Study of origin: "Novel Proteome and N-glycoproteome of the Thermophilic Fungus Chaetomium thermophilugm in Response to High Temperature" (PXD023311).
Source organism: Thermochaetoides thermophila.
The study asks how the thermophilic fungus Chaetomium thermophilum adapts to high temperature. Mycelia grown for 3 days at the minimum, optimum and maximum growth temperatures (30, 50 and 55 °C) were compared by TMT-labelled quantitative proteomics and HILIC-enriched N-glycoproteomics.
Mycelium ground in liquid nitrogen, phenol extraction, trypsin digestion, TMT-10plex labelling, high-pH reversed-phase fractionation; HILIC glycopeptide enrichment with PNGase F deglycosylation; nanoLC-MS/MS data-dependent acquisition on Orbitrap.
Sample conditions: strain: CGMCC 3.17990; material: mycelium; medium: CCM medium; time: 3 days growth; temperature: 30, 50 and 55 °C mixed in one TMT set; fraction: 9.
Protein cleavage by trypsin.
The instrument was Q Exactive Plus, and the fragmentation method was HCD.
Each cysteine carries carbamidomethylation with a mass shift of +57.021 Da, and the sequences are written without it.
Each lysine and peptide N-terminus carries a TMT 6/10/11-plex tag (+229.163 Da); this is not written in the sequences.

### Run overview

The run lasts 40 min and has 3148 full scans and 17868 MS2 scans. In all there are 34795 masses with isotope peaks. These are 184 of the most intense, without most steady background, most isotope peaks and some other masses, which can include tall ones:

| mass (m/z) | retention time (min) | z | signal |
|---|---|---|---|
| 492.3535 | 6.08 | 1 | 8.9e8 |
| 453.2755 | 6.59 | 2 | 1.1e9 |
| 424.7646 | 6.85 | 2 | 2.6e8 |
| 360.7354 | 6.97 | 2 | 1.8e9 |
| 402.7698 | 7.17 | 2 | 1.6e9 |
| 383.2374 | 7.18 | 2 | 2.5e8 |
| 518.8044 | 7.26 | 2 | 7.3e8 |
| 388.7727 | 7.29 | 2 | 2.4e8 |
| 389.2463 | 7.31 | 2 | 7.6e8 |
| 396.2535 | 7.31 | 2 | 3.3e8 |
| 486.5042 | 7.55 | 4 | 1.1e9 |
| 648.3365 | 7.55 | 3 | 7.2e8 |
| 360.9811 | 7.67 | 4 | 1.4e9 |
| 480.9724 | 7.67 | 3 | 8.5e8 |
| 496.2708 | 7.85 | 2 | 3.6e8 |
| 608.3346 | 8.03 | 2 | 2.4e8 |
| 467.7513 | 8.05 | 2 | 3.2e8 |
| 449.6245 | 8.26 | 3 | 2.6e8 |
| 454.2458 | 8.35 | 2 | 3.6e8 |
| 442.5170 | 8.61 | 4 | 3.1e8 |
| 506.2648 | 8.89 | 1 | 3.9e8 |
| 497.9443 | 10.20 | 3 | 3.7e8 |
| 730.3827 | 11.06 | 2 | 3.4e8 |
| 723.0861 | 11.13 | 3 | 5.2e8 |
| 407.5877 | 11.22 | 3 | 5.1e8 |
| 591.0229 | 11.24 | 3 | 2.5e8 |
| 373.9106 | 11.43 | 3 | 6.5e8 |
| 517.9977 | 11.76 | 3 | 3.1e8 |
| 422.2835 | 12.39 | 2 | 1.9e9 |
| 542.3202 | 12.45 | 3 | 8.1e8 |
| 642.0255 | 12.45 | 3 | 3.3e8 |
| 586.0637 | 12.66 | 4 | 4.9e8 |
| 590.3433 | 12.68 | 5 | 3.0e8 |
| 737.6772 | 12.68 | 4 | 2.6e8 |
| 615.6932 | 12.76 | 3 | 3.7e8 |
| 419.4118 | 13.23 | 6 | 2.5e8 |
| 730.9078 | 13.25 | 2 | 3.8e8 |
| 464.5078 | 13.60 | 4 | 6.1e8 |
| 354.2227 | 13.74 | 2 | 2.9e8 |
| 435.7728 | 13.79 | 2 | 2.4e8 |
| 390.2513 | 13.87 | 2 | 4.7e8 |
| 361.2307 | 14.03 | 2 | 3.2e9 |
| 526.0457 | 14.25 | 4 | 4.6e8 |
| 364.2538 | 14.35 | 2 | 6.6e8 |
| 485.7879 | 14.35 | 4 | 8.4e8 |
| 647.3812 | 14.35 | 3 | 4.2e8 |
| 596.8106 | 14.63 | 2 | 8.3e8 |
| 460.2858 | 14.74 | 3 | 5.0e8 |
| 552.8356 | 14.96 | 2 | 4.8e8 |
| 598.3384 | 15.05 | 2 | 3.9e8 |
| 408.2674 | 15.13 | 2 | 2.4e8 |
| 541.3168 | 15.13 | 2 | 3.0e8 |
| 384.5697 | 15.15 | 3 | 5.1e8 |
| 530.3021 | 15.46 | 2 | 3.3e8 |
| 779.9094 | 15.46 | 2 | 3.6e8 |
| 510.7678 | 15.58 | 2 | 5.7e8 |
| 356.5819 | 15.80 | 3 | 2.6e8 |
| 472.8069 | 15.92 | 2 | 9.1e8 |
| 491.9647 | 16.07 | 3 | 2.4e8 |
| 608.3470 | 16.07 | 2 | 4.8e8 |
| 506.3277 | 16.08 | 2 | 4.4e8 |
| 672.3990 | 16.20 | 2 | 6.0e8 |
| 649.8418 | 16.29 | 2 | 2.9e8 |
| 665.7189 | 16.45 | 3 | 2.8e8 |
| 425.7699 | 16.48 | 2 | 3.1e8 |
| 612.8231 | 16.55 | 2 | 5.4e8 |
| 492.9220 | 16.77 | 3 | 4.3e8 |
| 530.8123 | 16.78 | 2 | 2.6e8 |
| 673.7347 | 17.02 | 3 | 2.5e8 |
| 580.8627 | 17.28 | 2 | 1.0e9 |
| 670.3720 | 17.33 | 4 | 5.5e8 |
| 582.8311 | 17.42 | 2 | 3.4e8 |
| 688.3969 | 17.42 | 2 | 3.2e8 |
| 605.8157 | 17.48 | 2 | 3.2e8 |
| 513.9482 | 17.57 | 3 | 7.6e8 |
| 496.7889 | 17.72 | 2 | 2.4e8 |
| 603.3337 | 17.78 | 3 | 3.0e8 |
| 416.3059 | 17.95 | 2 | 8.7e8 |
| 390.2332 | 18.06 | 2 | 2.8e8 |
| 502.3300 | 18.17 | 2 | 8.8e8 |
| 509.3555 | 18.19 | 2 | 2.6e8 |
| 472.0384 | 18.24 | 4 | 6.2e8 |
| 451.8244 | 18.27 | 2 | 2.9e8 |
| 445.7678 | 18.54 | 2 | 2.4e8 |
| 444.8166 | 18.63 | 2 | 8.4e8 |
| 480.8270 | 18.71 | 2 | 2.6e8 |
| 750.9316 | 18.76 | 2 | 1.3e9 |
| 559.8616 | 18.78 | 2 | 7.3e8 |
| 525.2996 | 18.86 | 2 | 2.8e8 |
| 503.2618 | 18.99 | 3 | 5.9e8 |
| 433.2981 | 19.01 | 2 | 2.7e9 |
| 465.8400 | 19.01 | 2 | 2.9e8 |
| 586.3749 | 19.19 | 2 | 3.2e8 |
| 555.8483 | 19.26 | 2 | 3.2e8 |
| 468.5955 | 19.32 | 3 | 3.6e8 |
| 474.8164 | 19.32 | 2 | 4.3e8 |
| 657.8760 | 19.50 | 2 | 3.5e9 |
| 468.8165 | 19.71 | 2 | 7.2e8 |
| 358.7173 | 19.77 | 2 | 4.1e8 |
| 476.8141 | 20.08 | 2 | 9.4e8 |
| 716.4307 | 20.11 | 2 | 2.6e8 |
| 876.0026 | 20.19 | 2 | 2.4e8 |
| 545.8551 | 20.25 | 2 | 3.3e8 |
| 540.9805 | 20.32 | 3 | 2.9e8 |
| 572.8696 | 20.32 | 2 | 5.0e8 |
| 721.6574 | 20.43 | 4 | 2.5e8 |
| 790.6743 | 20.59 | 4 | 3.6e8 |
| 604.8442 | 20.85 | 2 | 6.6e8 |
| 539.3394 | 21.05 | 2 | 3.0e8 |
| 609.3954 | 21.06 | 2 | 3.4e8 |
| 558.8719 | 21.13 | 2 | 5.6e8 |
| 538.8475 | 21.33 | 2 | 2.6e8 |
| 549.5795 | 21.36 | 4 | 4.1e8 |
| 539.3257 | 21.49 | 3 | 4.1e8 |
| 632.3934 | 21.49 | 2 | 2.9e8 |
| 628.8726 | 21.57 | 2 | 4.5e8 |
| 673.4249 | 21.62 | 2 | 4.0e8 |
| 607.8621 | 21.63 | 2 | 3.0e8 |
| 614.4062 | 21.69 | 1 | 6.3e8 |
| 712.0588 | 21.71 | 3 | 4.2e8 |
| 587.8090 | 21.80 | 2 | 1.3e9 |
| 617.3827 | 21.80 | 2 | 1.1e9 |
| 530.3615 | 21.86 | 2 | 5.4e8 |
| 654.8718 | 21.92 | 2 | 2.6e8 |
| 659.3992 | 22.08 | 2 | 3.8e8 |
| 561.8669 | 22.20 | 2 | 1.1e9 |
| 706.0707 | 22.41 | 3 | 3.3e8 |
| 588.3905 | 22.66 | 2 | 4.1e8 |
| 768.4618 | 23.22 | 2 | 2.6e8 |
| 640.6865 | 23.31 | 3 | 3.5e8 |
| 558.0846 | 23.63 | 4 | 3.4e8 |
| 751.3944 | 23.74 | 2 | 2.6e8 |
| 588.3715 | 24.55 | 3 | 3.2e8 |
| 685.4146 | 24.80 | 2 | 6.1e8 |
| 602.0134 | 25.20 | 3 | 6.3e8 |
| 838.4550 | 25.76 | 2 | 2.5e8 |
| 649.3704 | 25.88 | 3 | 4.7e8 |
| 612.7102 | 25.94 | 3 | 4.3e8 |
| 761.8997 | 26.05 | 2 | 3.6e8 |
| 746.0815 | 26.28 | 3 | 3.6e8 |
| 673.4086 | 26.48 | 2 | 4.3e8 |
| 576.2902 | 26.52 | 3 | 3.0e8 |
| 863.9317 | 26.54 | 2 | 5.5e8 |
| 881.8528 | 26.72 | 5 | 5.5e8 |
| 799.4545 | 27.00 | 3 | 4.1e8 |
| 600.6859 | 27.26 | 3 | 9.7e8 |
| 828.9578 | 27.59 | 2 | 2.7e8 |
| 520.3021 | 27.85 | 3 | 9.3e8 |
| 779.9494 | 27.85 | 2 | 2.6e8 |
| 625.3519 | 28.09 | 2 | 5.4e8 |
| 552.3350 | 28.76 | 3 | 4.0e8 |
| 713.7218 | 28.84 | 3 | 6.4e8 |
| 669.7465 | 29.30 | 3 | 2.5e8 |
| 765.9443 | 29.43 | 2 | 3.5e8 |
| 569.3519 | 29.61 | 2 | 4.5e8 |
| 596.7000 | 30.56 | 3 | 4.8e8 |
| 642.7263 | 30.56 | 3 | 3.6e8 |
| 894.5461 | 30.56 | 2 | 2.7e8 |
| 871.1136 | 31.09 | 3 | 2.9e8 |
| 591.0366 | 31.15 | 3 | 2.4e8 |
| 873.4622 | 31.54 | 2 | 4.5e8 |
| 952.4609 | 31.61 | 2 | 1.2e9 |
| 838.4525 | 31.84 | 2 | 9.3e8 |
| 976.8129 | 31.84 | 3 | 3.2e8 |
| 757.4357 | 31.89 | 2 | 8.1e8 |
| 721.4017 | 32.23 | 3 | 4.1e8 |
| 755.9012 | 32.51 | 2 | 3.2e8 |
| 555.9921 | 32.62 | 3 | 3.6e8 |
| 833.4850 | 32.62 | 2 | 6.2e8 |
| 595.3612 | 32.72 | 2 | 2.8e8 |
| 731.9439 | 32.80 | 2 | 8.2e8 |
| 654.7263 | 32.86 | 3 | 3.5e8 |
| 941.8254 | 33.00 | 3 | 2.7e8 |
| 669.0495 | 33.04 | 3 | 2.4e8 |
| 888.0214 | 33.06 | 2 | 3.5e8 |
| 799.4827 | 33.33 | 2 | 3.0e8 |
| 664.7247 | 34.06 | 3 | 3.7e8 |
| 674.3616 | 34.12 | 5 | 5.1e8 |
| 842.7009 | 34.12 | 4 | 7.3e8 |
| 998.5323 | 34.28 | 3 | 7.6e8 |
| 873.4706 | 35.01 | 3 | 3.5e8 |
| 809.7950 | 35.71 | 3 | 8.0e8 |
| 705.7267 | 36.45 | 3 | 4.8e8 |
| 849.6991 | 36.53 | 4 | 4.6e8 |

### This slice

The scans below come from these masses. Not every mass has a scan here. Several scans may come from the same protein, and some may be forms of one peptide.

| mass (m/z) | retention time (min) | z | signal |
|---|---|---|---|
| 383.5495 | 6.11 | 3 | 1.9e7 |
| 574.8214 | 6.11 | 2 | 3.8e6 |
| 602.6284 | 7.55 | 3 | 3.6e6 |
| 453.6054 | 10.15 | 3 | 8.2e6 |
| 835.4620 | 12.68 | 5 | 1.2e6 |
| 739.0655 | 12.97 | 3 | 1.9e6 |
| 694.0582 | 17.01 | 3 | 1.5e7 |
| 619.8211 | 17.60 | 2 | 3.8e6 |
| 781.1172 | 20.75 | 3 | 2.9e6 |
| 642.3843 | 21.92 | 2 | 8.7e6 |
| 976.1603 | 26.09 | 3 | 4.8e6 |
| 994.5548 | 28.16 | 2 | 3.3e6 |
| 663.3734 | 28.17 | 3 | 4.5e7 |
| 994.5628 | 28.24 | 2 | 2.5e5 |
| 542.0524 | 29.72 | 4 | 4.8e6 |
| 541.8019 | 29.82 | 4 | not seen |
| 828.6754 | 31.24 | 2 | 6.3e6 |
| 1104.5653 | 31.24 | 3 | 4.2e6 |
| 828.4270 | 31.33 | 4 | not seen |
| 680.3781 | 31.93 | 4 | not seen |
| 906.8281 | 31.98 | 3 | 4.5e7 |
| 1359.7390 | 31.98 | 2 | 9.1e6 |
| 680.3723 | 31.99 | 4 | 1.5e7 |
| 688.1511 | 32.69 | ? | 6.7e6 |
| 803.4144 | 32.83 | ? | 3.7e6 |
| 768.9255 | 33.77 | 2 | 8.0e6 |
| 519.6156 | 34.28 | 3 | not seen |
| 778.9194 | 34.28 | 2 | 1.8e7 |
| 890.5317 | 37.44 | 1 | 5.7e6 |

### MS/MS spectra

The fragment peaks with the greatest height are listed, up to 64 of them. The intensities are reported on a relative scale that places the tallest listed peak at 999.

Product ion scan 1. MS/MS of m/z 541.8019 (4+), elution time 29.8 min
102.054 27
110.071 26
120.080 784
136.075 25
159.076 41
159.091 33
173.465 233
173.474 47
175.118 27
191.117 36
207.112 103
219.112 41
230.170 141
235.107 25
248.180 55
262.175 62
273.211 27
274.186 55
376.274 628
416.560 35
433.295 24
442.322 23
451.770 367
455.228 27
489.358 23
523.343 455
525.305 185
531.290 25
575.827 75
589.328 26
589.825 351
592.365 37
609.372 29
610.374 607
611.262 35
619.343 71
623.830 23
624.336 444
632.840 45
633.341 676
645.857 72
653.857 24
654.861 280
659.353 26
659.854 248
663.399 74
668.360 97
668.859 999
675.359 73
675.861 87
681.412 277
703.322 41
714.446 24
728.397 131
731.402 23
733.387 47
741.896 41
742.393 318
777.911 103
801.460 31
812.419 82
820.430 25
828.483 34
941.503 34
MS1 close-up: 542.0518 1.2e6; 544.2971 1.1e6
First choice: AKEDFESAFASFK
Confidence: 0.99
Source protein: Putative calcium ion binding protein (CTHT_0015240, G0S1Y0, Chaetomium thermophilum)
Peak assignments: Imm-E at 102.054, Imm-F at 120.080, internal SA at 159.076, internal AF-CO at 191.117, internal SF-CO at 207.112, internal AF at 219.112, tag ion at 230.170, internal SF at 235.107, y2(2+) at 262.175, a1 at 273.211, y1 at 376.274, b4(2+) at 451.770, y2 at 523.343, b5(2+) at 525.305, b6(2+) at 589.825, y3-H2O at 592.365, y3 at 610.374, b7-H2O(2+) at 624.336, b7(2+) at 633.341, b8-H2O(2+) at 659.854, y4-H2O at 663.399, b8(2+) at 668.859, y4 at 681.412, b9-H2O(2+) at 733.387, b9(2+) at 742.393, b10(2+) at 777.911, b11-H2O(2+) at 812.419, y5 at 828.483

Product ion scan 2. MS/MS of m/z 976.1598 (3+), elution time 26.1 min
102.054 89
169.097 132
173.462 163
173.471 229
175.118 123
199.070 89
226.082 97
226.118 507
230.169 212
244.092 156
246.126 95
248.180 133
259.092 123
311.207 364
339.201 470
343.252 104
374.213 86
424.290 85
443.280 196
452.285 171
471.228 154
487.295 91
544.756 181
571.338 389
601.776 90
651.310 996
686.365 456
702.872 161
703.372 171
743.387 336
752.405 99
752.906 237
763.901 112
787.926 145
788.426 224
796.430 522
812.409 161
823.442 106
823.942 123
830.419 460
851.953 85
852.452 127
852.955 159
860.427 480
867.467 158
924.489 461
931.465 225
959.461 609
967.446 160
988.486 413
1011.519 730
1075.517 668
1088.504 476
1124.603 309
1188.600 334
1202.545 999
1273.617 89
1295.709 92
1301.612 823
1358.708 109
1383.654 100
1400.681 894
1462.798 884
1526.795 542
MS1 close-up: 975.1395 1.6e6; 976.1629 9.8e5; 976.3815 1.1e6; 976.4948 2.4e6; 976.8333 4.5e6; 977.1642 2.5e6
First choice: NVQDGSEENVVPAGLISGAPM[+15.9949]ELQAR
Confidence: 0.99
Source protein: NADH dehydrogenase [ubiquinone] iron-sulfur protein 4, mitochondrial (CTHT_0039340, G0S3Y7, Chaetomium thermophilum)
Peak assignments: Imm-E at 102.054, internal PA at 169.097, y1 at 175.118, internal PAG at 226.118, tag ion at 230.169, internal QD at 244.092, internal EE at 259.092, internal PAGL at 339.201, y3 at 374.213, b2 at 443.280, internal PAGLI at 452.285, y4 at 487.295, b3 at 571.338, b4 at 686.365, b5 at 743.387, y15(2+) at 763.901, y7-CH4SO at 796.430, b6-H2O at 812.409, b6 at 830.419, y7 at 860.427, y8-CH4SO at 867.467, y9-CH4SO at 924.489, y8 at 931.465, b7 at 959.461, y9 at 988.486, y10-CH4SO at 1011.519, y10 at 1075.517, b8 at 1088.504, y11-CH4SO at 1124.603, y11 at 1188.600, b9 at 1202.545, a10 at 1273.617, b10 at 1301.612, y13 at 1358.708, b11-NH3 at 1383.654, b11 at 1400.681, y15-CH4SO at 1462.798, y15 at 1526.795

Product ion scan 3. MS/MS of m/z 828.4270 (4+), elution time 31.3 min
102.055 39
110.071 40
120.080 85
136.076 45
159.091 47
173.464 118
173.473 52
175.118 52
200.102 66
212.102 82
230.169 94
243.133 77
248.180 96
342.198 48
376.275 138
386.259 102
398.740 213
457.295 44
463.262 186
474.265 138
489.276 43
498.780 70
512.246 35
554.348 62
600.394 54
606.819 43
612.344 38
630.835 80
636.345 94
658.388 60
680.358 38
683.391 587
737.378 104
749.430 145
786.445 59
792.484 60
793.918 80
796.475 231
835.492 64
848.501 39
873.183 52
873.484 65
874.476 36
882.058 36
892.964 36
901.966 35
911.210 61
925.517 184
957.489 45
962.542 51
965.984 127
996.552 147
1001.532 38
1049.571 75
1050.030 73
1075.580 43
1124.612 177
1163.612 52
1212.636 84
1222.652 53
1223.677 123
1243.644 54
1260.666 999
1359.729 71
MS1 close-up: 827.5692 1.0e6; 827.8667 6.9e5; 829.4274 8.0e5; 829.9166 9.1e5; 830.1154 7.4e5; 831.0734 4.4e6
First choice: LNPLNYMFHNISQEPAPNQSQALPTTR
Confidence: 0.99
Source protein: Holocytochrome c-type synthase (CTHT_0046440, G0S9M6, Chaetomium thermophilum)
Peak assignments: Imm-E at 102.055, Imm-H at 110.071, Imm-F at 120.080, Imm-Y at 136.076, y1 at 175.118, tag ion at 230.169, b2 at 457.295, y4 at 474.265, b3 at 554.348, y11(2+) at 606.819, y6 at 658.388, b9(2+) at 680.358, b10(2+) at 737.378, y7 at 786.445, b11(2+) at 793.918, y8 at 873.484, b14(2+) at 965.984, y9 at 1001.532, b16(2+) at 1050.030, b7 at 1075.580, y11 at 1212.636, b8 at 1222.652

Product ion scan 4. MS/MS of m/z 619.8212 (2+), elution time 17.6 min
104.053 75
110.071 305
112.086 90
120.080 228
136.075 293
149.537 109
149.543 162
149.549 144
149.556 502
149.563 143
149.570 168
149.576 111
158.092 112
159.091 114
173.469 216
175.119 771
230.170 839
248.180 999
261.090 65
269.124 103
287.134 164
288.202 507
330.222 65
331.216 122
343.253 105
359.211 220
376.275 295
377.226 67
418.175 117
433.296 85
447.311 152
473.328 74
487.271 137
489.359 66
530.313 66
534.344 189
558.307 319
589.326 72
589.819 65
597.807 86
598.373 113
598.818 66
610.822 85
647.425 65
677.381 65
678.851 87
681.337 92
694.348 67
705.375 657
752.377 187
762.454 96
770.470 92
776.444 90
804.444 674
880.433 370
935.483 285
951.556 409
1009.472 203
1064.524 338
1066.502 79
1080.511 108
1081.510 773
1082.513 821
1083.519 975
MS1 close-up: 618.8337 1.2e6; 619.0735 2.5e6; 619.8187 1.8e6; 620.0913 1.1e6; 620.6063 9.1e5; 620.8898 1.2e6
First choice: EQAFVMER
Confidence: 0.99
Source protein: Pre-mRNA-splicing factor SYF1 (CTHT_0033880, G0S620, Chaetomium thermophilum)
Peak assignments: Imm-M at 104.053, Imm-R-NH3 at 112.086, Imm-F at 120.080, y1-NH3 at 158.092, y1 at 175.119, tag ion at 230.170, y2-NH3 at 287.134, a1 at 331.216, b1 at 359.211, y3-NH3 at 418.175, b2 at 487.271, a3 at 530.313, b3 at 558.307, p-H2O(2+) at 610.822, a4 at 677.381, y5 at 681.337, b4 at 705.375, y6 at 752.377, a5 at 776.444, b5 at 804.444, y7 at 880.433, b6 at 935.483, b7 at 1064.524

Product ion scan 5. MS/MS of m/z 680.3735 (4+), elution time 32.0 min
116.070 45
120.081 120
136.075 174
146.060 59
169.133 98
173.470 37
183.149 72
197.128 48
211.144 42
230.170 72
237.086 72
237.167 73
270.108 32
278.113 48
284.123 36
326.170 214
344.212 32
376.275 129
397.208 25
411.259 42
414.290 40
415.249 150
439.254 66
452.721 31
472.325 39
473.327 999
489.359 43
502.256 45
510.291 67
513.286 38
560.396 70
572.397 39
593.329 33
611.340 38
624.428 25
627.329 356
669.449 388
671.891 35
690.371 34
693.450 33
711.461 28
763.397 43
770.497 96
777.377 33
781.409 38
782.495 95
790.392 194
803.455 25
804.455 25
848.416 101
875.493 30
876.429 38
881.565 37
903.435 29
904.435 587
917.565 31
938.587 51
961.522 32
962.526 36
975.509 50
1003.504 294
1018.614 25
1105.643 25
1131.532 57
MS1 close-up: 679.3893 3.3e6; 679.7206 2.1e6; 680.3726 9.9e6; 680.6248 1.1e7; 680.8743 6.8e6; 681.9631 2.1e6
First choice: NAPDYNVPIDIATSTFTPVPK
Confidence: 0.99
Source protein: NADH dehydrogenase [ubiquinone] iron-sulfur protein 4, mitochondrial (CTHT_0039340, G0S3Y7, Chaetomium thermophilum)
Peak assignments: Imm-F at 120.081, Imm-Y at 136.075, internal VP-CO at 169.133, internal PI-CO at 183.149, internal VP at 197.128, internal PI at 211.144, tag ion at 230.170, y2(2+) at 237.167, internal YN at 278.113, internal APD at 284.123, internal PID at 326.170, b1 at 344.212, y1 at 376.275, b2 at 415.249, internal PIDI at 439.254, y2 at 473.327, internal PIDIA at 510.291, y3 at 572.397, internal PIDIAT at 611.340, b4 at 627.329, y4 at 669.449, y5 at 770.497, b5 at 790.392, b6 at 904.435, y6 at 917.565, a7 at 975.509, b7 at 1003.504, y7 at 1018.614, y8 at 1105.643

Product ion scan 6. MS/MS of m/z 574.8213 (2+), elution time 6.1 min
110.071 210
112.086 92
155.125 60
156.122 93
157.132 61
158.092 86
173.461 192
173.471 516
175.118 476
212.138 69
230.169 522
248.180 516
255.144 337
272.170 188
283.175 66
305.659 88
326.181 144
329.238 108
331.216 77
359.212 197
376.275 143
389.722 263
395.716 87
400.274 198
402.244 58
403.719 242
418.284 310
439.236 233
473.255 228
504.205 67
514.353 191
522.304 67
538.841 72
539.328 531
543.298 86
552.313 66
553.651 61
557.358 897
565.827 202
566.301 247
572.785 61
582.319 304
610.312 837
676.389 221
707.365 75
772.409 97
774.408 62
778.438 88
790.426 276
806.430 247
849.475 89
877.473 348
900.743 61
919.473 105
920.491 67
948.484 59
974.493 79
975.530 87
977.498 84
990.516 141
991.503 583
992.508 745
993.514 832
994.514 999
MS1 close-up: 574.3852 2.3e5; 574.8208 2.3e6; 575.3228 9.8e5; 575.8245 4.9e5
First choice: ENHPVAPR
Confidence: 0.99
Source protein: Vacuolar protein sorting-associated protein 17 (CTHT_0037840, G0S876, Chaetomium thermophilum)
Peak assignments: Imm-H at 110.071, Imm-R-NH3 at 112.086, y1-NH3 at 158.092, y1 at 175.118, tag ion at 230.169, y2-NH3 at 255.144, y2 at 272.170, y3-NH3 at 326.181, a1 at 331.216, b1 at 359.212, y7(2+) at 395.716, b5(2+) at 403.719, b6(2+) at 439.236, b2 at 473.255, y5-NH3 at 522.304, y5 at 539.328, p-NH3(2+) at 566.301, a3 at 582.319, b3 at 610.312, y6 at 676.389, b4 at 707.365, a5 at 778.438, y7 at 790.426, b5 at 806.430, a6 at 849.475, b6 at 877.473

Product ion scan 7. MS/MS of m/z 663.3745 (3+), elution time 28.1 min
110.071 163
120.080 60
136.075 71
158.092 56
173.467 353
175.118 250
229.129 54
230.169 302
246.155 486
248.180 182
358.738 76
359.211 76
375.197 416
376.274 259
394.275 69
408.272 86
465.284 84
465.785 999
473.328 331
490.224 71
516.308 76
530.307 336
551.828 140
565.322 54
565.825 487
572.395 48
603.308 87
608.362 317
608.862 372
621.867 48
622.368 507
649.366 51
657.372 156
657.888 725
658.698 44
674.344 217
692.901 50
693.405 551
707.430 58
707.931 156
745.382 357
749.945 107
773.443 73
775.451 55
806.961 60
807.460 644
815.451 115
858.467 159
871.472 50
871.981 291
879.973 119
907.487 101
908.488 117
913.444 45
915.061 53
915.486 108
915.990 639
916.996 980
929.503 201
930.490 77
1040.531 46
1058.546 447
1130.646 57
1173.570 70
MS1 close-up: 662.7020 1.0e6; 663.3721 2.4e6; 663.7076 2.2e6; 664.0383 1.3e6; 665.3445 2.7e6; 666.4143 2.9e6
First choice: EKVDEALAALDEAR
Confidence: 0.99
Source protein: Vacuolar protein sorting-associated protein 17 (CTHT_0037840, G0S876, Chaetomium thermophilum)
Peak assignments: y1-NH3 at 158.092, y1 at 175.118, y2-NH3 at 229.129, tag ion at 230.169, y2 at 246.155, b2(2+) at 358.738, b1 at 359.211, y3 at 375.197, b3(2+) at 408.272, b4(2+) at 465.785, y4 at 490.224, b5(2+) at 530.307, b6(2+) at 565.825, y5 at 603.308, b7(2+) at 622.368, b8-NH3(2+) at 649.366, p-H2O(3+) at 657.372, b8(2+) at 657.888, y6 at 674.344, b9(2+) at 693.405, y7 at 745.382, b10(2+) at 749.945, b11(2+) at 807.460, y13(2+) at 815.451, y8 at 858.467, b12(2+) at 871.981, y9 at 929.503, y10-H2O at 1040.531, y10 at 1058.546, b6 at 1130.646, y11 at 1173.570

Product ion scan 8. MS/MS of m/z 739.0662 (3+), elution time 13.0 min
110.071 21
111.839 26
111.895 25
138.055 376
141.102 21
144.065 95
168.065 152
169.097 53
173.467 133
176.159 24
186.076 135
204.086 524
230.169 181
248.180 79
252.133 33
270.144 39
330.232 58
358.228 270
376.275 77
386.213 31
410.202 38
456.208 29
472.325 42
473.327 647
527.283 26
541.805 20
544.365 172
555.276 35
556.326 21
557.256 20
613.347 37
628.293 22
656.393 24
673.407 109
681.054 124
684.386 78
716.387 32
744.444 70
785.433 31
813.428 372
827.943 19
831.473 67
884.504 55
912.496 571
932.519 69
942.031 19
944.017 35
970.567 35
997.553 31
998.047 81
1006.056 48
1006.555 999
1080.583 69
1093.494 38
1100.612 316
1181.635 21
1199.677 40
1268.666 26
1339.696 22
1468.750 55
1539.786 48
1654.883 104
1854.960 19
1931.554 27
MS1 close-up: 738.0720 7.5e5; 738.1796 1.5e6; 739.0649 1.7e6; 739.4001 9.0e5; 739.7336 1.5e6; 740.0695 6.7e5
First choice: QPTGAEVPATSAEAPK with O-linked sugar of composition HexNAc1 (+203.079 Da); the site is not settled
Confidence: 0.90
Source protein: Putative calcium ion binding protein (CTHT_0015240, G0S1Y0, Chaetomium thermophilum)
Peak assignments: ox HexNAc fragment at 138.055, internal PA-CO at 141.102, ox HexNAc fragment at 144.065, ox HexNAc-2H2O at 168.065, internal PA at 169.097, ox HexNAc-H2O at 186.076, ox HexNAc at 204.086, tag ion at 230.169, internal PAT-H2O at 252.133, internal PAT at 270.144, a1 at 330.232, b1 at 358.228, y1 at 376.275, internal PTGAE at 456.208, y2 at 473.327, y9-H2O(2+) at 541.805, y3 at 544.365, internal PTGAEV at 555.276, b3 at 556.326, internal PATSAE at 557.256, b4 at 613.347, a5 at 656.393, y4 at 673.407, b5 at 684.386, y5 at 744.444, a6 at 785.433, b6 at 813.428, y15(2+) at 827.943, y6 at 831.473, a7 at 884.504, b7 at 912.496, y7 at 932.519, Y0(2+) at 1006.555, b9 at 1080.583, y9 at 1100.612, b10 at 1181.635, y10 at 1199.677, b11 at 1268.666, b12 at 1339.696, b13 at 1468.750, b14 at 1539.786, y15 at 1654.883

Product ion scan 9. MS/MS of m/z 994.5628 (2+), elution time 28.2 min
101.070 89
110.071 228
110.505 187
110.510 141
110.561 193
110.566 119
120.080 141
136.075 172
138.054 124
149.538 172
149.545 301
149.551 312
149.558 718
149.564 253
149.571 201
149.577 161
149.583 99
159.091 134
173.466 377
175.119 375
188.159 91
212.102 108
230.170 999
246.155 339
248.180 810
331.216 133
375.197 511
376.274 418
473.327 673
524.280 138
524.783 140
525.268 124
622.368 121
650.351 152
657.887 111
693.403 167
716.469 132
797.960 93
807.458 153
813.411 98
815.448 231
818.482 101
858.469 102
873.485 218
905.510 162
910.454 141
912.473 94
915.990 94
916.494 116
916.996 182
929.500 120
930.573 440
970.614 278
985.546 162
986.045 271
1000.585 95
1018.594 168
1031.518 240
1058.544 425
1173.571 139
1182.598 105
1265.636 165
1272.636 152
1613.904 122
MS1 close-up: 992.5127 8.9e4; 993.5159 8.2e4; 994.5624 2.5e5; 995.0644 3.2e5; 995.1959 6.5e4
The same neutral mass as scan 7, in a different charge state and at about the same time. Shared peaks include scan 7's y1, y2, y3, y8, y9, y10, y11 and y13(2+).
First choice: EKVDEALAALDEAR
Confidence: 0.90
Source protein: Vacuolar protein sorting-associated protein 17 (CTHT_0037840, G0S876, Chaetomium thermophilum)
Peak assignments: y1 at 175.119, tag ion at 230.170, y2 at 246.155, a1 at 331.216, y3 at 375.197, b7(2+) at 622.368, b8(2+) at 657.887, b9(2+) at 693.403, b2 at 716.469, b11(2+) at 807.458, y13(2+) at 815.448, y8 at 858.469, y9-NH3 at 912.473, y9 at 929.500, b4 at 930.573, p-H2O(2+) at 985.546, p-NH3(2+) at 986.045, y10 at 1058.544, y11 at 1173.571, y12 at 1272.636, b11 at 1613.904

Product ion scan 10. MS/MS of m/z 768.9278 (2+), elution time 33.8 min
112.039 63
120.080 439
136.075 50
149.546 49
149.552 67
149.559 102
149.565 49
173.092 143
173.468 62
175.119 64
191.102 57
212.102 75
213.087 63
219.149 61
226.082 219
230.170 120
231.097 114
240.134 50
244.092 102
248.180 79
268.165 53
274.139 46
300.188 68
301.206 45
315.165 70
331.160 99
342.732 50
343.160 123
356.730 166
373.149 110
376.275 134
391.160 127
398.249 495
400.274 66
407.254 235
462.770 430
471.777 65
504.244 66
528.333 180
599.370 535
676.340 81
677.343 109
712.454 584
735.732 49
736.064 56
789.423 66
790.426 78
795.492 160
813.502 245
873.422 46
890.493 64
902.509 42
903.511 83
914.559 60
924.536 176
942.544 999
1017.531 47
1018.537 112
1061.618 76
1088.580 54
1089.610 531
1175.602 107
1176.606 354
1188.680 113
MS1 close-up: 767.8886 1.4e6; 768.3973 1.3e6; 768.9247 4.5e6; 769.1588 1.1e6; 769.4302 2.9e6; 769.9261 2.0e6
First choice: AVQAITEFVGTAT
Confidence: 0.99
Source protein: Protein BCP1 (CTHT_0034510, G0S6D3, Chaetomium thermophilum)
Peak assignments: Imm-F at 120.080, y2-H2O at 173.092, y2 at 191.102, internal TE-H2O at 213.087, tag ion at 230.170, internal TE at 231.097, y3-H2O at 274.139, b1 at 301.206, y4-H2O at 331.160, b2 at 400.274, b3 at 528.333, b4 at 599.370, b5 at 712.454, b6-H2O at 795.492, b6 at 813.502, b7-H2O at 924.536, b7 at 942.544, a8 at 1061.618, b8 at 1089.610, b9 at 1188.680

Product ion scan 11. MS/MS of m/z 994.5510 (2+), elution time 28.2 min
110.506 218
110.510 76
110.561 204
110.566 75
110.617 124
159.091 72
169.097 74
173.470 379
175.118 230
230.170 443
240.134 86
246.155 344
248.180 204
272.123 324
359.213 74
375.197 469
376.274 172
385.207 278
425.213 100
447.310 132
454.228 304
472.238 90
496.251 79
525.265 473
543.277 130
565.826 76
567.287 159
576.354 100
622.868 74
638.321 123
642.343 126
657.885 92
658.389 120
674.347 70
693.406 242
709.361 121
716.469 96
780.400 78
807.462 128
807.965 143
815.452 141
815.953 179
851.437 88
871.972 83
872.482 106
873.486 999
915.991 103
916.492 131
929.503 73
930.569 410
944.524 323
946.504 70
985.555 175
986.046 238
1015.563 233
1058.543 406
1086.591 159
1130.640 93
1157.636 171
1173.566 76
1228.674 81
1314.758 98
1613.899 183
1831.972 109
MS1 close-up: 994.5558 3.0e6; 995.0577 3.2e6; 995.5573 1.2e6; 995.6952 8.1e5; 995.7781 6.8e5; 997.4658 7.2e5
Same neutral mass as scan 7, in a different charge state and at about the same time. The peaks in common include scan 7's y1, y2, y3, y6, y9, y10, y11 and y13(2+).
First choice: EKVDEALAALDEAR
Confidence: 0.99
Source protein: Vacuolar protein sorting-associated protein 17 (CTHT_0037840, G0S876, Chaetomium thermophilum)
Peak assignments: y1 at 175.118, tag ion at 230.170, y2 at 246.155, b1 at 359.213, y3 at 375.197, internal EALA at 385.207, b8(2+) at 657.885, b8(2+)+i at 658.389, y6 at 674.347, b9(2+) at 693.406, b2 at 716.469, b11(2+) at 807.462, b11(2+)+i at 807.965, y13(2+) at 815.452, y13(2+)+i at 815.953, b12(2+) at 871.972, y9 at 929.503, b4 at 930.569, p-H2O(2+) at 985.555, p-NH3(2+) at 986.046, y10 at 1058.543, b6 at 1130.640, y11 at 1173.566, b8 at 1314.758, b11 at 1613.899

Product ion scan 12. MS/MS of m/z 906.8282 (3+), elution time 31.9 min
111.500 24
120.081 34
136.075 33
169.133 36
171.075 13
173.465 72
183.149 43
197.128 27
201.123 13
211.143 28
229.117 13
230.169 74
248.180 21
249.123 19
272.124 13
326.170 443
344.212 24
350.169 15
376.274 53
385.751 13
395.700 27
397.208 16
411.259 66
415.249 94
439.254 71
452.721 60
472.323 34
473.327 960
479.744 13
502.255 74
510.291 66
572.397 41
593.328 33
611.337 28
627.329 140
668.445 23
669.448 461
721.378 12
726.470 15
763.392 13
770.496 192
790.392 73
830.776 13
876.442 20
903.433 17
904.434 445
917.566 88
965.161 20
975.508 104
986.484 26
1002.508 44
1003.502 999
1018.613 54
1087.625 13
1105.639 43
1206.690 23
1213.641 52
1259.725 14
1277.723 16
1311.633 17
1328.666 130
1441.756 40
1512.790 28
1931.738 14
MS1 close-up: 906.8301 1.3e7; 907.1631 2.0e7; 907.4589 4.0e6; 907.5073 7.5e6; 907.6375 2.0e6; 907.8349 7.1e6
Same neutral mass as scan 5, at another charge and at about the same time. Recurring here: scan 5's y1, y2, y3, y4, y5, y6, y7 and y8.
First choice: NAPDYNVPIDIATSTFTPVPK
Confidence: 0.99
Source protein: NADH dehydrogenase [ubiquinone] iron-sulfur protein 4, mitochondrial (CTHT_0039340, G0S3Y7, Chaetomium thermophilum)
Peak assignments: Imm-F at 120.081, Imm-Y at 136.075, internal VP-CO at 169.133, internal PI-CO at 183.149, internal VP at 197.128, internal ID-CO at 201.123, internal PI at 211.143, internal ID at 229.117, tag ion at 230.169, internal TF at 249.123, internal PID at 326.170, b1 at 344.212, internal TFT at 350.169, y1 at 376.274, y5(2+) at 385.751, b2 at 415.249, internal PIDI at 439.254, y2 at 473.327, internal PIDIA at 510.291, y3 at 572.397, internal PIDIAT at 611.337, b4 at 627.329, y4 at 669.448, y5 at 770.496, b5 at 790.392, a6 at 876.442, b6 at 904.434, y6 at 917.566, a7 at 975.508, b7-NH3 at 986.484, b7 at 1003.502, y7 at 1018.613, y8-H2O at 1087.625, y8 at 1105.639, y9 at 1206.690, b9 at 1213.641, y10-H2O at 1259.725, y10 at 1277.723, b10-NH3 at 1311.633, b10 at 1328.666, b11 at 1441.756, b12 at 1512.790

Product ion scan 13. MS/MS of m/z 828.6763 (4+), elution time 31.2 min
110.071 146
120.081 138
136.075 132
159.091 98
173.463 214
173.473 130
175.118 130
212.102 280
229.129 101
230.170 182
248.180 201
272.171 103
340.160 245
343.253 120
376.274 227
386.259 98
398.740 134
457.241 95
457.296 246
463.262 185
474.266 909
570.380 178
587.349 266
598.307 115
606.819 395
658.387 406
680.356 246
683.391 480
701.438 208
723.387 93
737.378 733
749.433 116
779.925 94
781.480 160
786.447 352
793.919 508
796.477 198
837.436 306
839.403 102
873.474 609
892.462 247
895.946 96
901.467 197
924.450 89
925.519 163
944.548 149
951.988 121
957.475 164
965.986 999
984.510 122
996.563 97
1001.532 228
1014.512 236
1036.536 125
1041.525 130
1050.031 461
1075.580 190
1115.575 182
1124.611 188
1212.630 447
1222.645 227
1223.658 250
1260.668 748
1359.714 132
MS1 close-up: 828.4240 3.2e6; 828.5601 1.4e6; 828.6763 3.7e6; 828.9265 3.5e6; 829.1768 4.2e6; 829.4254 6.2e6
First choice: LNPLNYMFHNISQEPAPNQSQALPTTR via the M+1 peak
Confidence: 0.98
Source protein: Holocytochrome c-type synthase (CTHT_0046440, G0S9M6, Chaetomium thermophilum)
Peak assignments: Imm-H at 110.071, Imm-F at 120.081, Imm-Y at 136.075, y1 at 175.118, internal NP at 212.102, tag ion at 230.170, internal PNQ at 340.160, b1 at 343.253, y4-NH3 at 457.241, b2 at 457.296, y4 at 474.266, y5 at 587.349, y11-NH3(2+) at 598.307, y11(2+) at 606.819, y6 at 658.387, b9(2+) at 680.356, b10(2+) at 737.378, b5 at 781.480, y7 at 786.447, b11(2+) at 793.919, b12(2+) at 837.436, y8 at 873.474, b13-H2O(2+) at 892.462, b13(2+) at 901.467, b14-NH3(2+) at 957.475, b14(2+) at 965.986, y9-NH3 at 984.510, y9 at 1001.532, b15(2+) at 1014.512, b16-NH3(2+) at 1041.525, b16(2+) at 1050.031, b7 at 1075.580, y10 at 1115.575, y11 at 1212.630, b8 at 1222.645, b8+i at 1223.658, b9 at 1359.714

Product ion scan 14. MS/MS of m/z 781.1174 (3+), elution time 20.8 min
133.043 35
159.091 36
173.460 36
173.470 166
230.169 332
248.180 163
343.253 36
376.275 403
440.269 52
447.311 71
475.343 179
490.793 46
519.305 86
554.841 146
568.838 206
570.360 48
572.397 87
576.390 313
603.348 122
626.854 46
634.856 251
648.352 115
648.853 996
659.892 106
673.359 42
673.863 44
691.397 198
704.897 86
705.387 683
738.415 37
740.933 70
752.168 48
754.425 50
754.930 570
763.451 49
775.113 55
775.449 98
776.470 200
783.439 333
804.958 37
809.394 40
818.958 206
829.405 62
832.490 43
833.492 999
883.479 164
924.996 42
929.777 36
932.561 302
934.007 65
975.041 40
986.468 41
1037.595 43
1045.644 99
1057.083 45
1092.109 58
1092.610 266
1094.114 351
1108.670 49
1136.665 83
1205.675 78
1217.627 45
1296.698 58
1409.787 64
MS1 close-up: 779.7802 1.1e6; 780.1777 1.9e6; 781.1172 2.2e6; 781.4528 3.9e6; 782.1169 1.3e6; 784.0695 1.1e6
First choice: YKETGVCLVGAETVK
Confidence: 0.99
Source protein: Radical SAM core domain-containing protein (CTHT_0030640, G0S444, Chaetomium thermophilum)
Peak assignments: Imm-C(cam) at 133.043, tag ion at 230.169, y1 at 376.275, b3(2+) at 440.269, y2 at 475.343, b4(2+) at 490.793, b5(2+) at 519.305, b6(2+) at 568.838, y3 at 576.390, b7(2+) at 648.853, b9(2+) at 754.930, p-H2O(3+) at 775.113, p-NH3(3+) at 775.449, y5 at 776.470, b10(2+) at 783.439, b11(2+) at 818.958, y6 at 833.492, b12(2+) at 883.479, b13-H2O(2+) at 924.996, y7 at 932.561, b13(2+) at 934.007, b5 at 1037.595, y8 at 1045.644, a6 at 1108.670, b6 at 1136.665, y9 at 1205.675, b7 at 1296.698, b8 at 1409.787

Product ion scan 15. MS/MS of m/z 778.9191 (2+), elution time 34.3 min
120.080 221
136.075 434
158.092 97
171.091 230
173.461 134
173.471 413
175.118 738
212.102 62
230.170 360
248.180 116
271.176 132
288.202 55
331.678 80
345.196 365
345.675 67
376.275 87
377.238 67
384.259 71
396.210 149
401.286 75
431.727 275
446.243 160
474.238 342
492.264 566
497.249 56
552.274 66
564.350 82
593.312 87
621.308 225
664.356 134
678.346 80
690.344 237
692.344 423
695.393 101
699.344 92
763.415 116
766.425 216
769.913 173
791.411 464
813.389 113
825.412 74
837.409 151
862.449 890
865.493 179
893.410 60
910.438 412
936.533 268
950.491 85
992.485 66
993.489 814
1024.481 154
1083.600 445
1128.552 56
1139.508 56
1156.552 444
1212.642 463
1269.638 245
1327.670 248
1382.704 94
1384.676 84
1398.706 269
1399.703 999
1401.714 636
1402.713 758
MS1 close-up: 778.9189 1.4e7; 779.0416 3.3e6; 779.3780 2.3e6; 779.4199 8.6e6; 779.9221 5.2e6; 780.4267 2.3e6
First choice: DEFAVAMYLIR
Confidence: 0.99
Source protein: Putative calcium ion binding protein (CTHT_0015240, G0S1Y0, Chaetomium thermophilum)
Peak assignments: Imm-F at 120.080, Imm-Y at 136.075, y1-NH3 at 158.092, y1 at 175.118, tag ion at 230.170, y2-NH3 at 271.176, y2 at 288.202, b1 at 345.196, y3-NH3 at 384.259, y3 at 401.286, a2 at 446.243, b2 at 474.238, y4 at 564.350, a3 at 593.312, b3 at 621.308, b4 at 692.344, y5 at 695.393, a5 at 763.415, y6 at 766.425, p-H2O(2+) at 769.913, b5 at 791.411, b6 at 862.449, y7 at 865.493, y8 at 936.533, b7 at 993.489, y9 at 1083.600, a8 at 1128.552, b8 at 1156.552, y10 at 1212.642, b9 at 1269.638

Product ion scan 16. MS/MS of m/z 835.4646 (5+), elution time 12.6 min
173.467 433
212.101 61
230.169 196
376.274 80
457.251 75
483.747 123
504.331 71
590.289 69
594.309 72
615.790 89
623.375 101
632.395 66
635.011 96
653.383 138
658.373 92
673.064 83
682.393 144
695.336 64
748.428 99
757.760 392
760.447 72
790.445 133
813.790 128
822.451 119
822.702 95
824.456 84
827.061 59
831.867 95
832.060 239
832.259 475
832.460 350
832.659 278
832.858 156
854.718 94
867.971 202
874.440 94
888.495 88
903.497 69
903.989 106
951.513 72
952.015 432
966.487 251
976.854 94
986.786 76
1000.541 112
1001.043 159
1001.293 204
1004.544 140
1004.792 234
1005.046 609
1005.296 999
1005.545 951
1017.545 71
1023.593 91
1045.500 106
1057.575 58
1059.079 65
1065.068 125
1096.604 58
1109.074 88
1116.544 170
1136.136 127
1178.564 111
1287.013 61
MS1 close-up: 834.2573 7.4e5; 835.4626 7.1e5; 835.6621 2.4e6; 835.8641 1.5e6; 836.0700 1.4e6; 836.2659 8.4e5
First choice: TEVTVEKPKEESPEPASGSEKEQQQQK
Confidence: 0.99
Source protein: Chitin biosynthesis protein (CTHT_0012620, G0S177, Chaetomium thermophilum)
Peak assignments: tag ion at 230.169, y1 at 376.274, y2 at 504.331, b7(2+) at 623.375, y3 at 632.395, y13(3+) at 635.011, b11(3+) at 653.383, b12(3+) at 682.393, b14(3+) at 757.760, y4 at 760.447, b16(3+) at 813.790, y10(2+) at 824.456, p-H2O(5+) at 831.867, p-NH3(5+) at 832.060, p-NH3(5+)+i at 832.259, p-NH3(5+)+2i at 832.460, p-NH3(5+)+3i at 832.659, y11(2+) at 867.971, b6 at 888.495, y12(2+) at 903.497, y13(2+) at 952.015, y20(3+) at 976.854, y6-NH3 at 1000.541, y6 at 1017.545, y15(2+) at 1065.068, b14(2+) at 1136.136

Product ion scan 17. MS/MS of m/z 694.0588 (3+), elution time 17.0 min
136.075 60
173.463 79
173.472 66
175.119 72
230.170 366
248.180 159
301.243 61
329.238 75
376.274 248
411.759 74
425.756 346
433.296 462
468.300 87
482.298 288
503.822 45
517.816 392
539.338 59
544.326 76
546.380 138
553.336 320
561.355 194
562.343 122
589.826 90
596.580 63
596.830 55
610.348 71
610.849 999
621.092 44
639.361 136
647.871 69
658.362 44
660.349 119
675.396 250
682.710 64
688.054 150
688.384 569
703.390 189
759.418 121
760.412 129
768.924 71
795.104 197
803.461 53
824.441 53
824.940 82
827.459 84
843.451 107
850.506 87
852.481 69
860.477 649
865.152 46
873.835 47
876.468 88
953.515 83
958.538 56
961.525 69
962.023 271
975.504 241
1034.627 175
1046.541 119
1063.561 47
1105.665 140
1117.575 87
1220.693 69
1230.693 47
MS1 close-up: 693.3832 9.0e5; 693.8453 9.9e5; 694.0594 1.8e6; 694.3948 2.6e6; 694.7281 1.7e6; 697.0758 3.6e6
First choice: none found

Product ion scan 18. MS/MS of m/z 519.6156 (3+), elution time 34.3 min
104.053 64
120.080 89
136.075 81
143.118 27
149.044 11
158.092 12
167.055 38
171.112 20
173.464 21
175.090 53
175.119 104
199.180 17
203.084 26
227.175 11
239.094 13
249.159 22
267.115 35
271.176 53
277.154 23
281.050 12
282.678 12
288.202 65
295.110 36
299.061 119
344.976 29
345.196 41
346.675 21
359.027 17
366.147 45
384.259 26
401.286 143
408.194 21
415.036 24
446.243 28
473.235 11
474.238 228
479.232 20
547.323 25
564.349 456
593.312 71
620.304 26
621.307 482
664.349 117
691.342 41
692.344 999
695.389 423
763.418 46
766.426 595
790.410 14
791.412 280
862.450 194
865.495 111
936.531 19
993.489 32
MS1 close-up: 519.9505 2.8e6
Same neutral mass as scan 15, at another charge and at about the same time. Shared peaks include that scan's y1, y2, y3, y4, y5, y6, y7 and y8.
First choice: DEFAVAMYLIR
Confidence: 0.99
Source protein: Putative calcium ion binding protein (CTHT_0015240, G0S1Y0, Chaetomium thermophilum)
Peak assignments: Imm-M at 104.053, Imm-F at 120.080, Imm-Y at 136.075, internal AV-CO at 143.118, y1-NH3 at 158.092, internal AV at 171.112, internal AM-CO at 175.090, y1 at 175.119, internal LI-CO at 199.180, internal AM at 203.084, internal LI at 227.175, internal YL-CO at 249.159, internal MY-CO at 267.115, y2-NH3 at 271.176, internal YL at 277.154, y4(2+) at 282.678, y2 at 288.202, internal MY at 295.110, b1 at 345.196, internal AMY at 366.147, y3-NH3 at 384.259, y3 at 401.286, internal MYL at 408.194, a2 at 446.243, b2 at 474.238, internal AMYL at 479.232, y4-NH3 at 547.323, y4 at 564.349, a3 at 593.312, b3 at 621.307, a4 at 664.349, b4 at 692.344, y5 at 695.389, a5 at 763.418, y6 at 766.426, b5 at 791.412, b6 at 862.450, y7 at 865.495, y8 at 936.531, b7 at 993.489

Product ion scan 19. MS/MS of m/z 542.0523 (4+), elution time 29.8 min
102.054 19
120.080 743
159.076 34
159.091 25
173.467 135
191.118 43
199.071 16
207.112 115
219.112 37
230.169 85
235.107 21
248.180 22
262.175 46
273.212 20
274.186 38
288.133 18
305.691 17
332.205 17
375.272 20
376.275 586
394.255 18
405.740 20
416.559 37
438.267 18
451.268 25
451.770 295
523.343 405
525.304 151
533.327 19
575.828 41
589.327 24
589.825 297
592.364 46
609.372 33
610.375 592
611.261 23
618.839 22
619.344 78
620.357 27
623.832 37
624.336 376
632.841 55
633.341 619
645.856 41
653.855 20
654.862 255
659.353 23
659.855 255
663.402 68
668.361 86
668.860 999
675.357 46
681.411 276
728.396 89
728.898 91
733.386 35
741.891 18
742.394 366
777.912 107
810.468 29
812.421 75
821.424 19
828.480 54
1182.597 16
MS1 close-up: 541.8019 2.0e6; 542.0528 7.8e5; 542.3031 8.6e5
First choice: AKEDFESAFASFK via the M+1 peak
Confidence: 0.99
Source protein: Putative calcium ion binding protein (CTHT_0015240, G0S1Y0, Chaetomium thermophilum)
Peak assignments: Imm-E at 102.054, Imm-F at 120.080, internal SA at 159.076, internal AF-CO at 191.118, internal SF-CO at 207.112, internal AF at 219.112, tag ion at 230.169, internal SF at 235.107, y2(2+) at 262.175, a1 at 273.212, y3(2+) at 305.691, y4-H2O(2+) at 332.205, y1 at 376.275, b3(2+) at 394.255, y5-H2O(2+) at 405.740, b4(2+) at 451.770, y2 at 523.343, b5(2+) at 525.304, b6(2+) at 589.825, y3-H2O at 592.364, y3 at 610.375, b7-H2O(2+) at 624.336, b7(2+) at 633.341, b8-H2O(2+) at 659.855, y4-H2O at 663.402, b8(2+) at 668.860, y4 at 681.411, b9-H2O(2+) at 733.386, b9(2+) at 742.394, b10(2+) at 777.912, y5-H2O at 810.468, b11-H2O(2+) at 812.421, b11(2+) at 821.424, y5 at 828.480

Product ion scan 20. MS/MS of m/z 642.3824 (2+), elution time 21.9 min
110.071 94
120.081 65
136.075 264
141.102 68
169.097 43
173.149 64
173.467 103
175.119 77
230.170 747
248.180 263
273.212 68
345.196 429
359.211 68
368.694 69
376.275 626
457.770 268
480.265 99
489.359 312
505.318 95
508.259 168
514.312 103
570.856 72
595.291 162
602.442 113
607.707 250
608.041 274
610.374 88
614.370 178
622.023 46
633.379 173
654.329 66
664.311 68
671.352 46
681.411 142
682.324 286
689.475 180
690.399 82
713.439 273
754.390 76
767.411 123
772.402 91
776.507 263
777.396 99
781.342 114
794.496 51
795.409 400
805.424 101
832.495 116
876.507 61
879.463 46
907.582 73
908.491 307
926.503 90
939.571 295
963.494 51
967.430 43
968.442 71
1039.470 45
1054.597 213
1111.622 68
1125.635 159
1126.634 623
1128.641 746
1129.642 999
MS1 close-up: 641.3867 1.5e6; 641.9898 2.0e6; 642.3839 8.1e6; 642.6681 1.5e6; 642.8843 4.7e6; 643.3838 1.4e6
First choice: DYSSILK
Confidence: 0.99
Source protein: Nuclear localization protein (CTHT_0060030, G0SEX4, Chaetomium thermophilum)
Peak assignments: Imm-Y at 136.075, tag ion at 230.170, b1 at 345.196, y1 at 376.275, a2 at 480.265, y2 at 489.359, b2 at 508.259, b3 at 595.291, y3 at 602.442, p-H2O(2+) at 633.379, a4 at 654.329, b4-H2O at 664.311, b4 at 682.324, y4 at 689.475, a5 at 767.411, y5 at 776.507, b5-H2O at 777.396, b5 at 795.409, b6 at 908.491, y6 at 939.571

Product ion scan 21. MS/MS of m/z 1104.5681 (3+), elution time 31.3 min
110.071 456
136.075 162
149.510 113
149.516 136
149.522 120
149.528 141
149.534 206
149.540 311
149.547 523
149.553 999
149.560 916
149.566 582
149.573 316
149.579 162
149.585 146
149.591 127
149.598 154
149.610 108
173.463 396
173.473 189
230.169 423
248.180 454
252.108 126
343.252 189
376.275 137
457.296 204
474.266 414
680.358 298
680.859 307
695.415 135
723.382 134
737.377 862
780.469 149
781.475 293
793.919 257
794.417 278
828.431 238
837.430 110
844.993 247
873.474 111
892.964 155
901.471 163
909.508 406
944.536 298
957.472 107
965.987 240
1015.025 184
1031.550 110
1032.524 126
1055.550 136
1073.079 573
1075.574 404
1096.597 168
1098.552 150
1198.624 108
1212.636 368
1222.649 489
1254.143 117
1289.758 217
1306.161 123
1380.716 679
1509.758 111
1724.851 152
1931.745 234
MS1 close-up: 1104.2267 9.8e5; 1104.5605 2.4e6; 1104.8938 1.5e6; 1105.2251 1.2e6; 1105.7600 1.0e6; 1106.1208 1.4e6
First choice: LNPLNYMFHNISQEPAPNQSQALPTTR via the M+1 peak
Confidence: 0.99
Source protein: Holocytochrome c-type synthase (CTHT_0046440, G0S9M6, Chaetomium thermophilum)
Peak assignments: Imm-H at 110.071, Imm-Y at 136.075, tag ion at 230.169, internal HN at 252.108, b1 at 343.252, b2 at 457.296, y4 at 474.266, b9(2+) at 680.358, b9(2+)+i at 680.859, b10(2+) at 737.377, b5 at 781.475, b11(2+) at 793.919, b11(2+)+i at 794.417, b12-H2O(2+) at 828.431, b12(2+) at 837.430, y8 at 873.474, b13(2+) at 901.471, b6 at 944.536, b14-NH3(2+) at 957.472, b14(2+) at 965.987, b7 at 1075.574, b17(2+) at 1098.552, y11 at 1212.636, b8 at 1222.649, y13 at 1380.716, y14 at 1509.758, y16 at 1724.851

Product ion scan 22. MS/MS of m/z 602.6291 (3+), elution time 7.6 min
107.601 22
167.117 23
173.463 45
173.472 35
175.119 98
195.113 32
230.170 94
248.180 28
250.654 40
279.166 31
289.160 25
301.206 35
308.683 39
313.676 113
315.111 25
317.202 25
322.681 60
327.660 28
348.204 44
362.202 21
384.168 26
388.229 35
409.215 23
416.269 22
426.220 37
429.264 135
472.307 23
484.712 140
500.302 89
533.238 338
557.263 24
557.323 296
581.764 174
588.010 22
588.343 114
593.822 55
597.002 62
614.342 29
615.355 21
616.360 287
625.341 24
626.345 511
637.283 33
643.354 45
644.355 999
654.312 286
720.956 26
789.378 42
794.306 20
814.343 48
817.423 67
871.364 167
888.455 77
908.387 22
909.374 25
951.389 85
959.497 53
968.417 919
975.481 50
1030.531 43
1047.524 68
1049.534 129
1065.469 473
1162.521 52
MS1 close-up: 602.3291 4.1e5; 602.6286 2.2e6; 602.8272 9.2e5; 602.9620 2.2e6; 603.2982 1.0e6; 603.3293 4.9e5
First choice: AQAGSPPPGCPMHNR
Confidence: 0.99
Source protein: Holocytochrome c-type synthase (CTHT_0046440, G0S9M6, Chaetomium thermophilum)
Peak assignments: internal PP-CO at 167.117, y1 at 175.119, internal PP at 195.113, tag ion at 230.170, y2 at 289.160, b1 at 301.206, internal PGC at 315.111, y5(2+) at 327.660, y3 at 426.220, b2 at 429.264, a3 at 472.307, y8(2+) at 484.712, b3 at 500.302, y9(2+) at 533.238, y4 at 557.263, b4 at 557.323, y10(2+) at 581.764, a5 at 616.360, b5-H2O at 626.345, y5-NH3 at 637.283, b5 at 644.355, y5 at 654.312, y6 at 814.343, y7 at 871.364, y8-NH3 at 951.389, y8 at 968.417, y9 at 1065.469, y10 at 1162.521

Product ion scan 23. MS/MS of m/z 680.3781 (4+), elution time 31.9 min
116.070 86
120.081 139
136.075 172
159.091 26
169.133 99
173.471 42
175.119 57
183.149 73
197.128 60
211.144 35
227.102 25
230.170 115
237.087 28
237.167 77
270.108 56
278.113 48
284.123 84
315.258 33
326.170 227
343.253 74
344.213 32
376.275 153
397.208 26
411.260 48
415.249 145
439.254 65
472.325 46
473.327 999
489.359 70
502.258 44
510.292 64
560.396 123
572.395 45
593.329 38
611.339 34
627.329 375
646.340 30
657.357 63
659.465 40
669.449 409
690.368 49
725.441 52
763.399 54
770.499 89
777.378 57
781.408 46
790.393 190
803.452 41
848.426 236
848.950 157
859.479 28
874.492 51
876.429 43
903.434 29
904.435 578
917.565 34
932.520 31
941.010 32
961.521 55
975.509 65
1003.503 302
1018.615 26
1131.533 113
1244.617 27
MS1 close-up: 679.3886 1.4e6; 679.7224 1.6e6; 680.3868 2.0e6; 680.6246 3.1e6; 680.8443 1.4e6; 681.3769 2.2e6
The same precursor as scan 5 and at about the same time. Shared peaks include that scan's y1, y2, y2(2+), y3, y4, y5, y6 and y7.
First choice: NAPDYNVPIDIATSTFTPVPK
Confidence: 0.90
Source protein: NADH dehydrogenase [ubiquinone] iron-sulfur protein 4, mitochondrial (CTHT_0039340, G0S3Y7, Chaetomium thermophilum)
Peak assignments: Imm-F at 120.081, Imm-Y at 136.075, internal VP-CO at 169.133, internal PI-CO at 183.149, internal VP at 197.128, internal PI at 211.144, tag ion at 230.170, y2(2+) at 237.167, internal YN at 278.113, internal APD at 284.123, internal PID at 326.170, b1 at 344.213, y1 at 376.275, b2 at 415.249, internal PIDI at 439.254, y2 at 473.327, internal PIDIA at 510.292, y3 at 572.395, internal PIDIAT at 611.339, b4 at 627.329, y4 at 669.449, y5 at 770.499, b5 at 790.393, b6 at 904.435, y6 at 917.565, a7 at 975.509, b7 at 1003.503, y7 at 1018.615

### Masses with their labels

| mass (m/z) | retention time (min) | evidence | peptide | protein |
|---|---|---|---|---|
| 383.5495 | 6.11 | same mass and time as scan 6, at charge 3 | ENHPVAPR | Vacuolar protein sorting-associated protein 17 (G0S876) |
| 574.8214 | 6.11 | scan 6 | ENHPVAPR | Vacuolar protein sorting-associated protein 17 (G0S876) |
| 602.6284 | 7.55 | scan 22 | AQAGSPPPGCPMHNR | Holocytochrome c-type synthase (G0S9M6) |
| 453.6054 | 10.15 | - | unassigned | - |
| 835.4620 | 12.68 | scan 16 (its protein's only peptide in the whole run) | TEVTVEKPKEESPEPASGSEKEQQQQK | Chitin biosynthesis protein (G0S177) (rests on one peptide) |
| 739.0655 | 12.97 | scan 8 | QPTGAEVPATSAEAPK and O-linked sugar of composition HexNAc1 (+203.079 Da), position not fixed by the fragments | Putative calcium ion binding protein (G0S1Y0) |
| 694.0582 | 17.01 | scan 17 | unassigned | - |
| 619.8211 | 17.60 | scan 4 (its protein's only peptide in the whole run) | EQAFVMER | Pre-mRNA-splicing factor SYF1 (G0S620) (rests on one peptide) |
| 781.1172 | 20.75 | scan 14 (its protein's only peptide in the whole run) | YKETGVCLVGAETVK | Radical SAM core domain-containing protein (G0S444) (rests on one peptide) |
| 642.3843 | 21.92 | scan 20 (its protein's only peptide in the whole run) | DYSSILK | Nuclear localization protein (G0SEX4) (rests on one peptide) |
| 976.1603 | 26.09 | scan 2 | NVQDGSEENVVPAGLISGAPM[+15.9949]ELQAR | NADH dehydrogenase [ubiquinone] iron-sulfur protein 4, mitochondrial (G0S3Y7) |
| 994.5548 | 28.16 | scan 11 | EKVDEALAALDEAR | Vacuolar protein sorting-associated protein 17 (G0S876) |
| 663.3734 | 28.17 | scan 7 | EKVDEALAALDEAR | Vacuolar protein sorting-associated protein 17 (G0S876) |
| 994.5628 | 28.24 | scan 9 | EKVDEALAALDEAR | Vacuolar protein sorting-associated protein 17 (G0S876) |
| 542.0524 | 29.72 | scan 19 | AKEDFESAFASFK via the M+1 peak | Putative calcium ion binding protein (G0S1Y0) |
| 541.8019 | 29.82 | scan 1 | AKEDFESAFASFK | Putative calcium ion binding protein (G0S1Y0) |
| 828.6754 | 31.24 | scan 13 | LNPLNYMFHNISQEPAPNQSQALPTTR via the M+1 peak | Holocytochrome c-type synthase (G0S9M6) |
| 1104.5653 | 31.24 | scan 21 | LNPLNYMFHNISQEPAPNQSQALPTTR via the M+1 peak | Holocytochrome c-type synthase (G0S9M6) |
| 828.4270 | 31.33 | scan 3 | LNPLNYMFHNISQEPAPNQSQALPTTR | Holocytochrome c-type synthase (G0S9M6) |
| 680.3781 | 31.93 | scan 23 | NAPDYNVPIDIATSTFTPVPK | NADH dehydrogenase [ubiquinone] iron-sulfur protein 4, mitochondrial (G0S3Y7) |
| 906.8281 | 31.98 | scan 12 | NAPDYNVPIDIATSTFTPVPK | NADH dehydrogenase [ubiquinone] iron-sulfur protein 4, mitochondrial (G0S3Y7) |
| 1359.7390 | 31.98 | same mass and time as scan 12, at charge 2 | NAPDYNVPIDIATSTFTPVPK | NADH dehydrogenase [ubiquinone] iron-sulfur protein 4, mitochondrial (G0S3Y7) |
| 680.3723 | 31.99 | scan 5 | NAPDYNVPIDIATSTFTPVPK | NADH dehydrogenase [ubiquinone] iron-sulfur protein 4, mitochondrial (G0S3Y7) |
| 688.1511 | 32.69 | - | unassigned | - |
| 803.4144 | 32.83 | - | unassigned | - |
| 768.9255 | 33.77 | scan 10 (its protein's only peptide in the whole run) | AVQAITEFVGTAT | Protein BCP1 (G0S6D3) (rests on one peptide) |
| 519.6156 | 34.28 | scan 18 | DEFAVAMYLIR | Putative calcium ion binding protein (G0S1Y0) |
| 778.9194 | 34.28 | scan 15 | DEFAVAMYLIR | Putative calcium ion binding protein (G0S1Y0) |
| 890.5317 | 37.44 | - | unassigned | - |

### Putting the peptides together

- Scans 1, 8, 15, 18 and 19: 3 peptides of Putative calcium ion binding protein (CTHT_0015240, G0S1Y0, Chaetomium thermophilum). These scans cover residues 351-361, 788-803 and 894-906 of its 1274 residues.
- Scans 2, 5, 12 and 23: 2 peptides of NADH dehydrogenase [ubiquinone] iron-sulfur protein 4, mitochondrial (CTHT_0039340, G0S3Y7, Chaetomium thermophilum). These scans cover residues 59-105 of its 210 residues.
- Scans 3, 13, 21 and 22: 2 peptides of Holocytochrome c-type synthase (CTHT_0046440, G0S9M6, Chaetomium thermophilum). These scans cover residues 24-38 and 97-123 of its 338 residues.
- Scans 6, 7, 9 and 11: 2 peptides of Vacuolar protein sorting-associated protein 17 (CTHT_0037840, G0S876, Chaetomium thermophilum). These scans cover residues 445-458 and 534-541 of its 643 residues.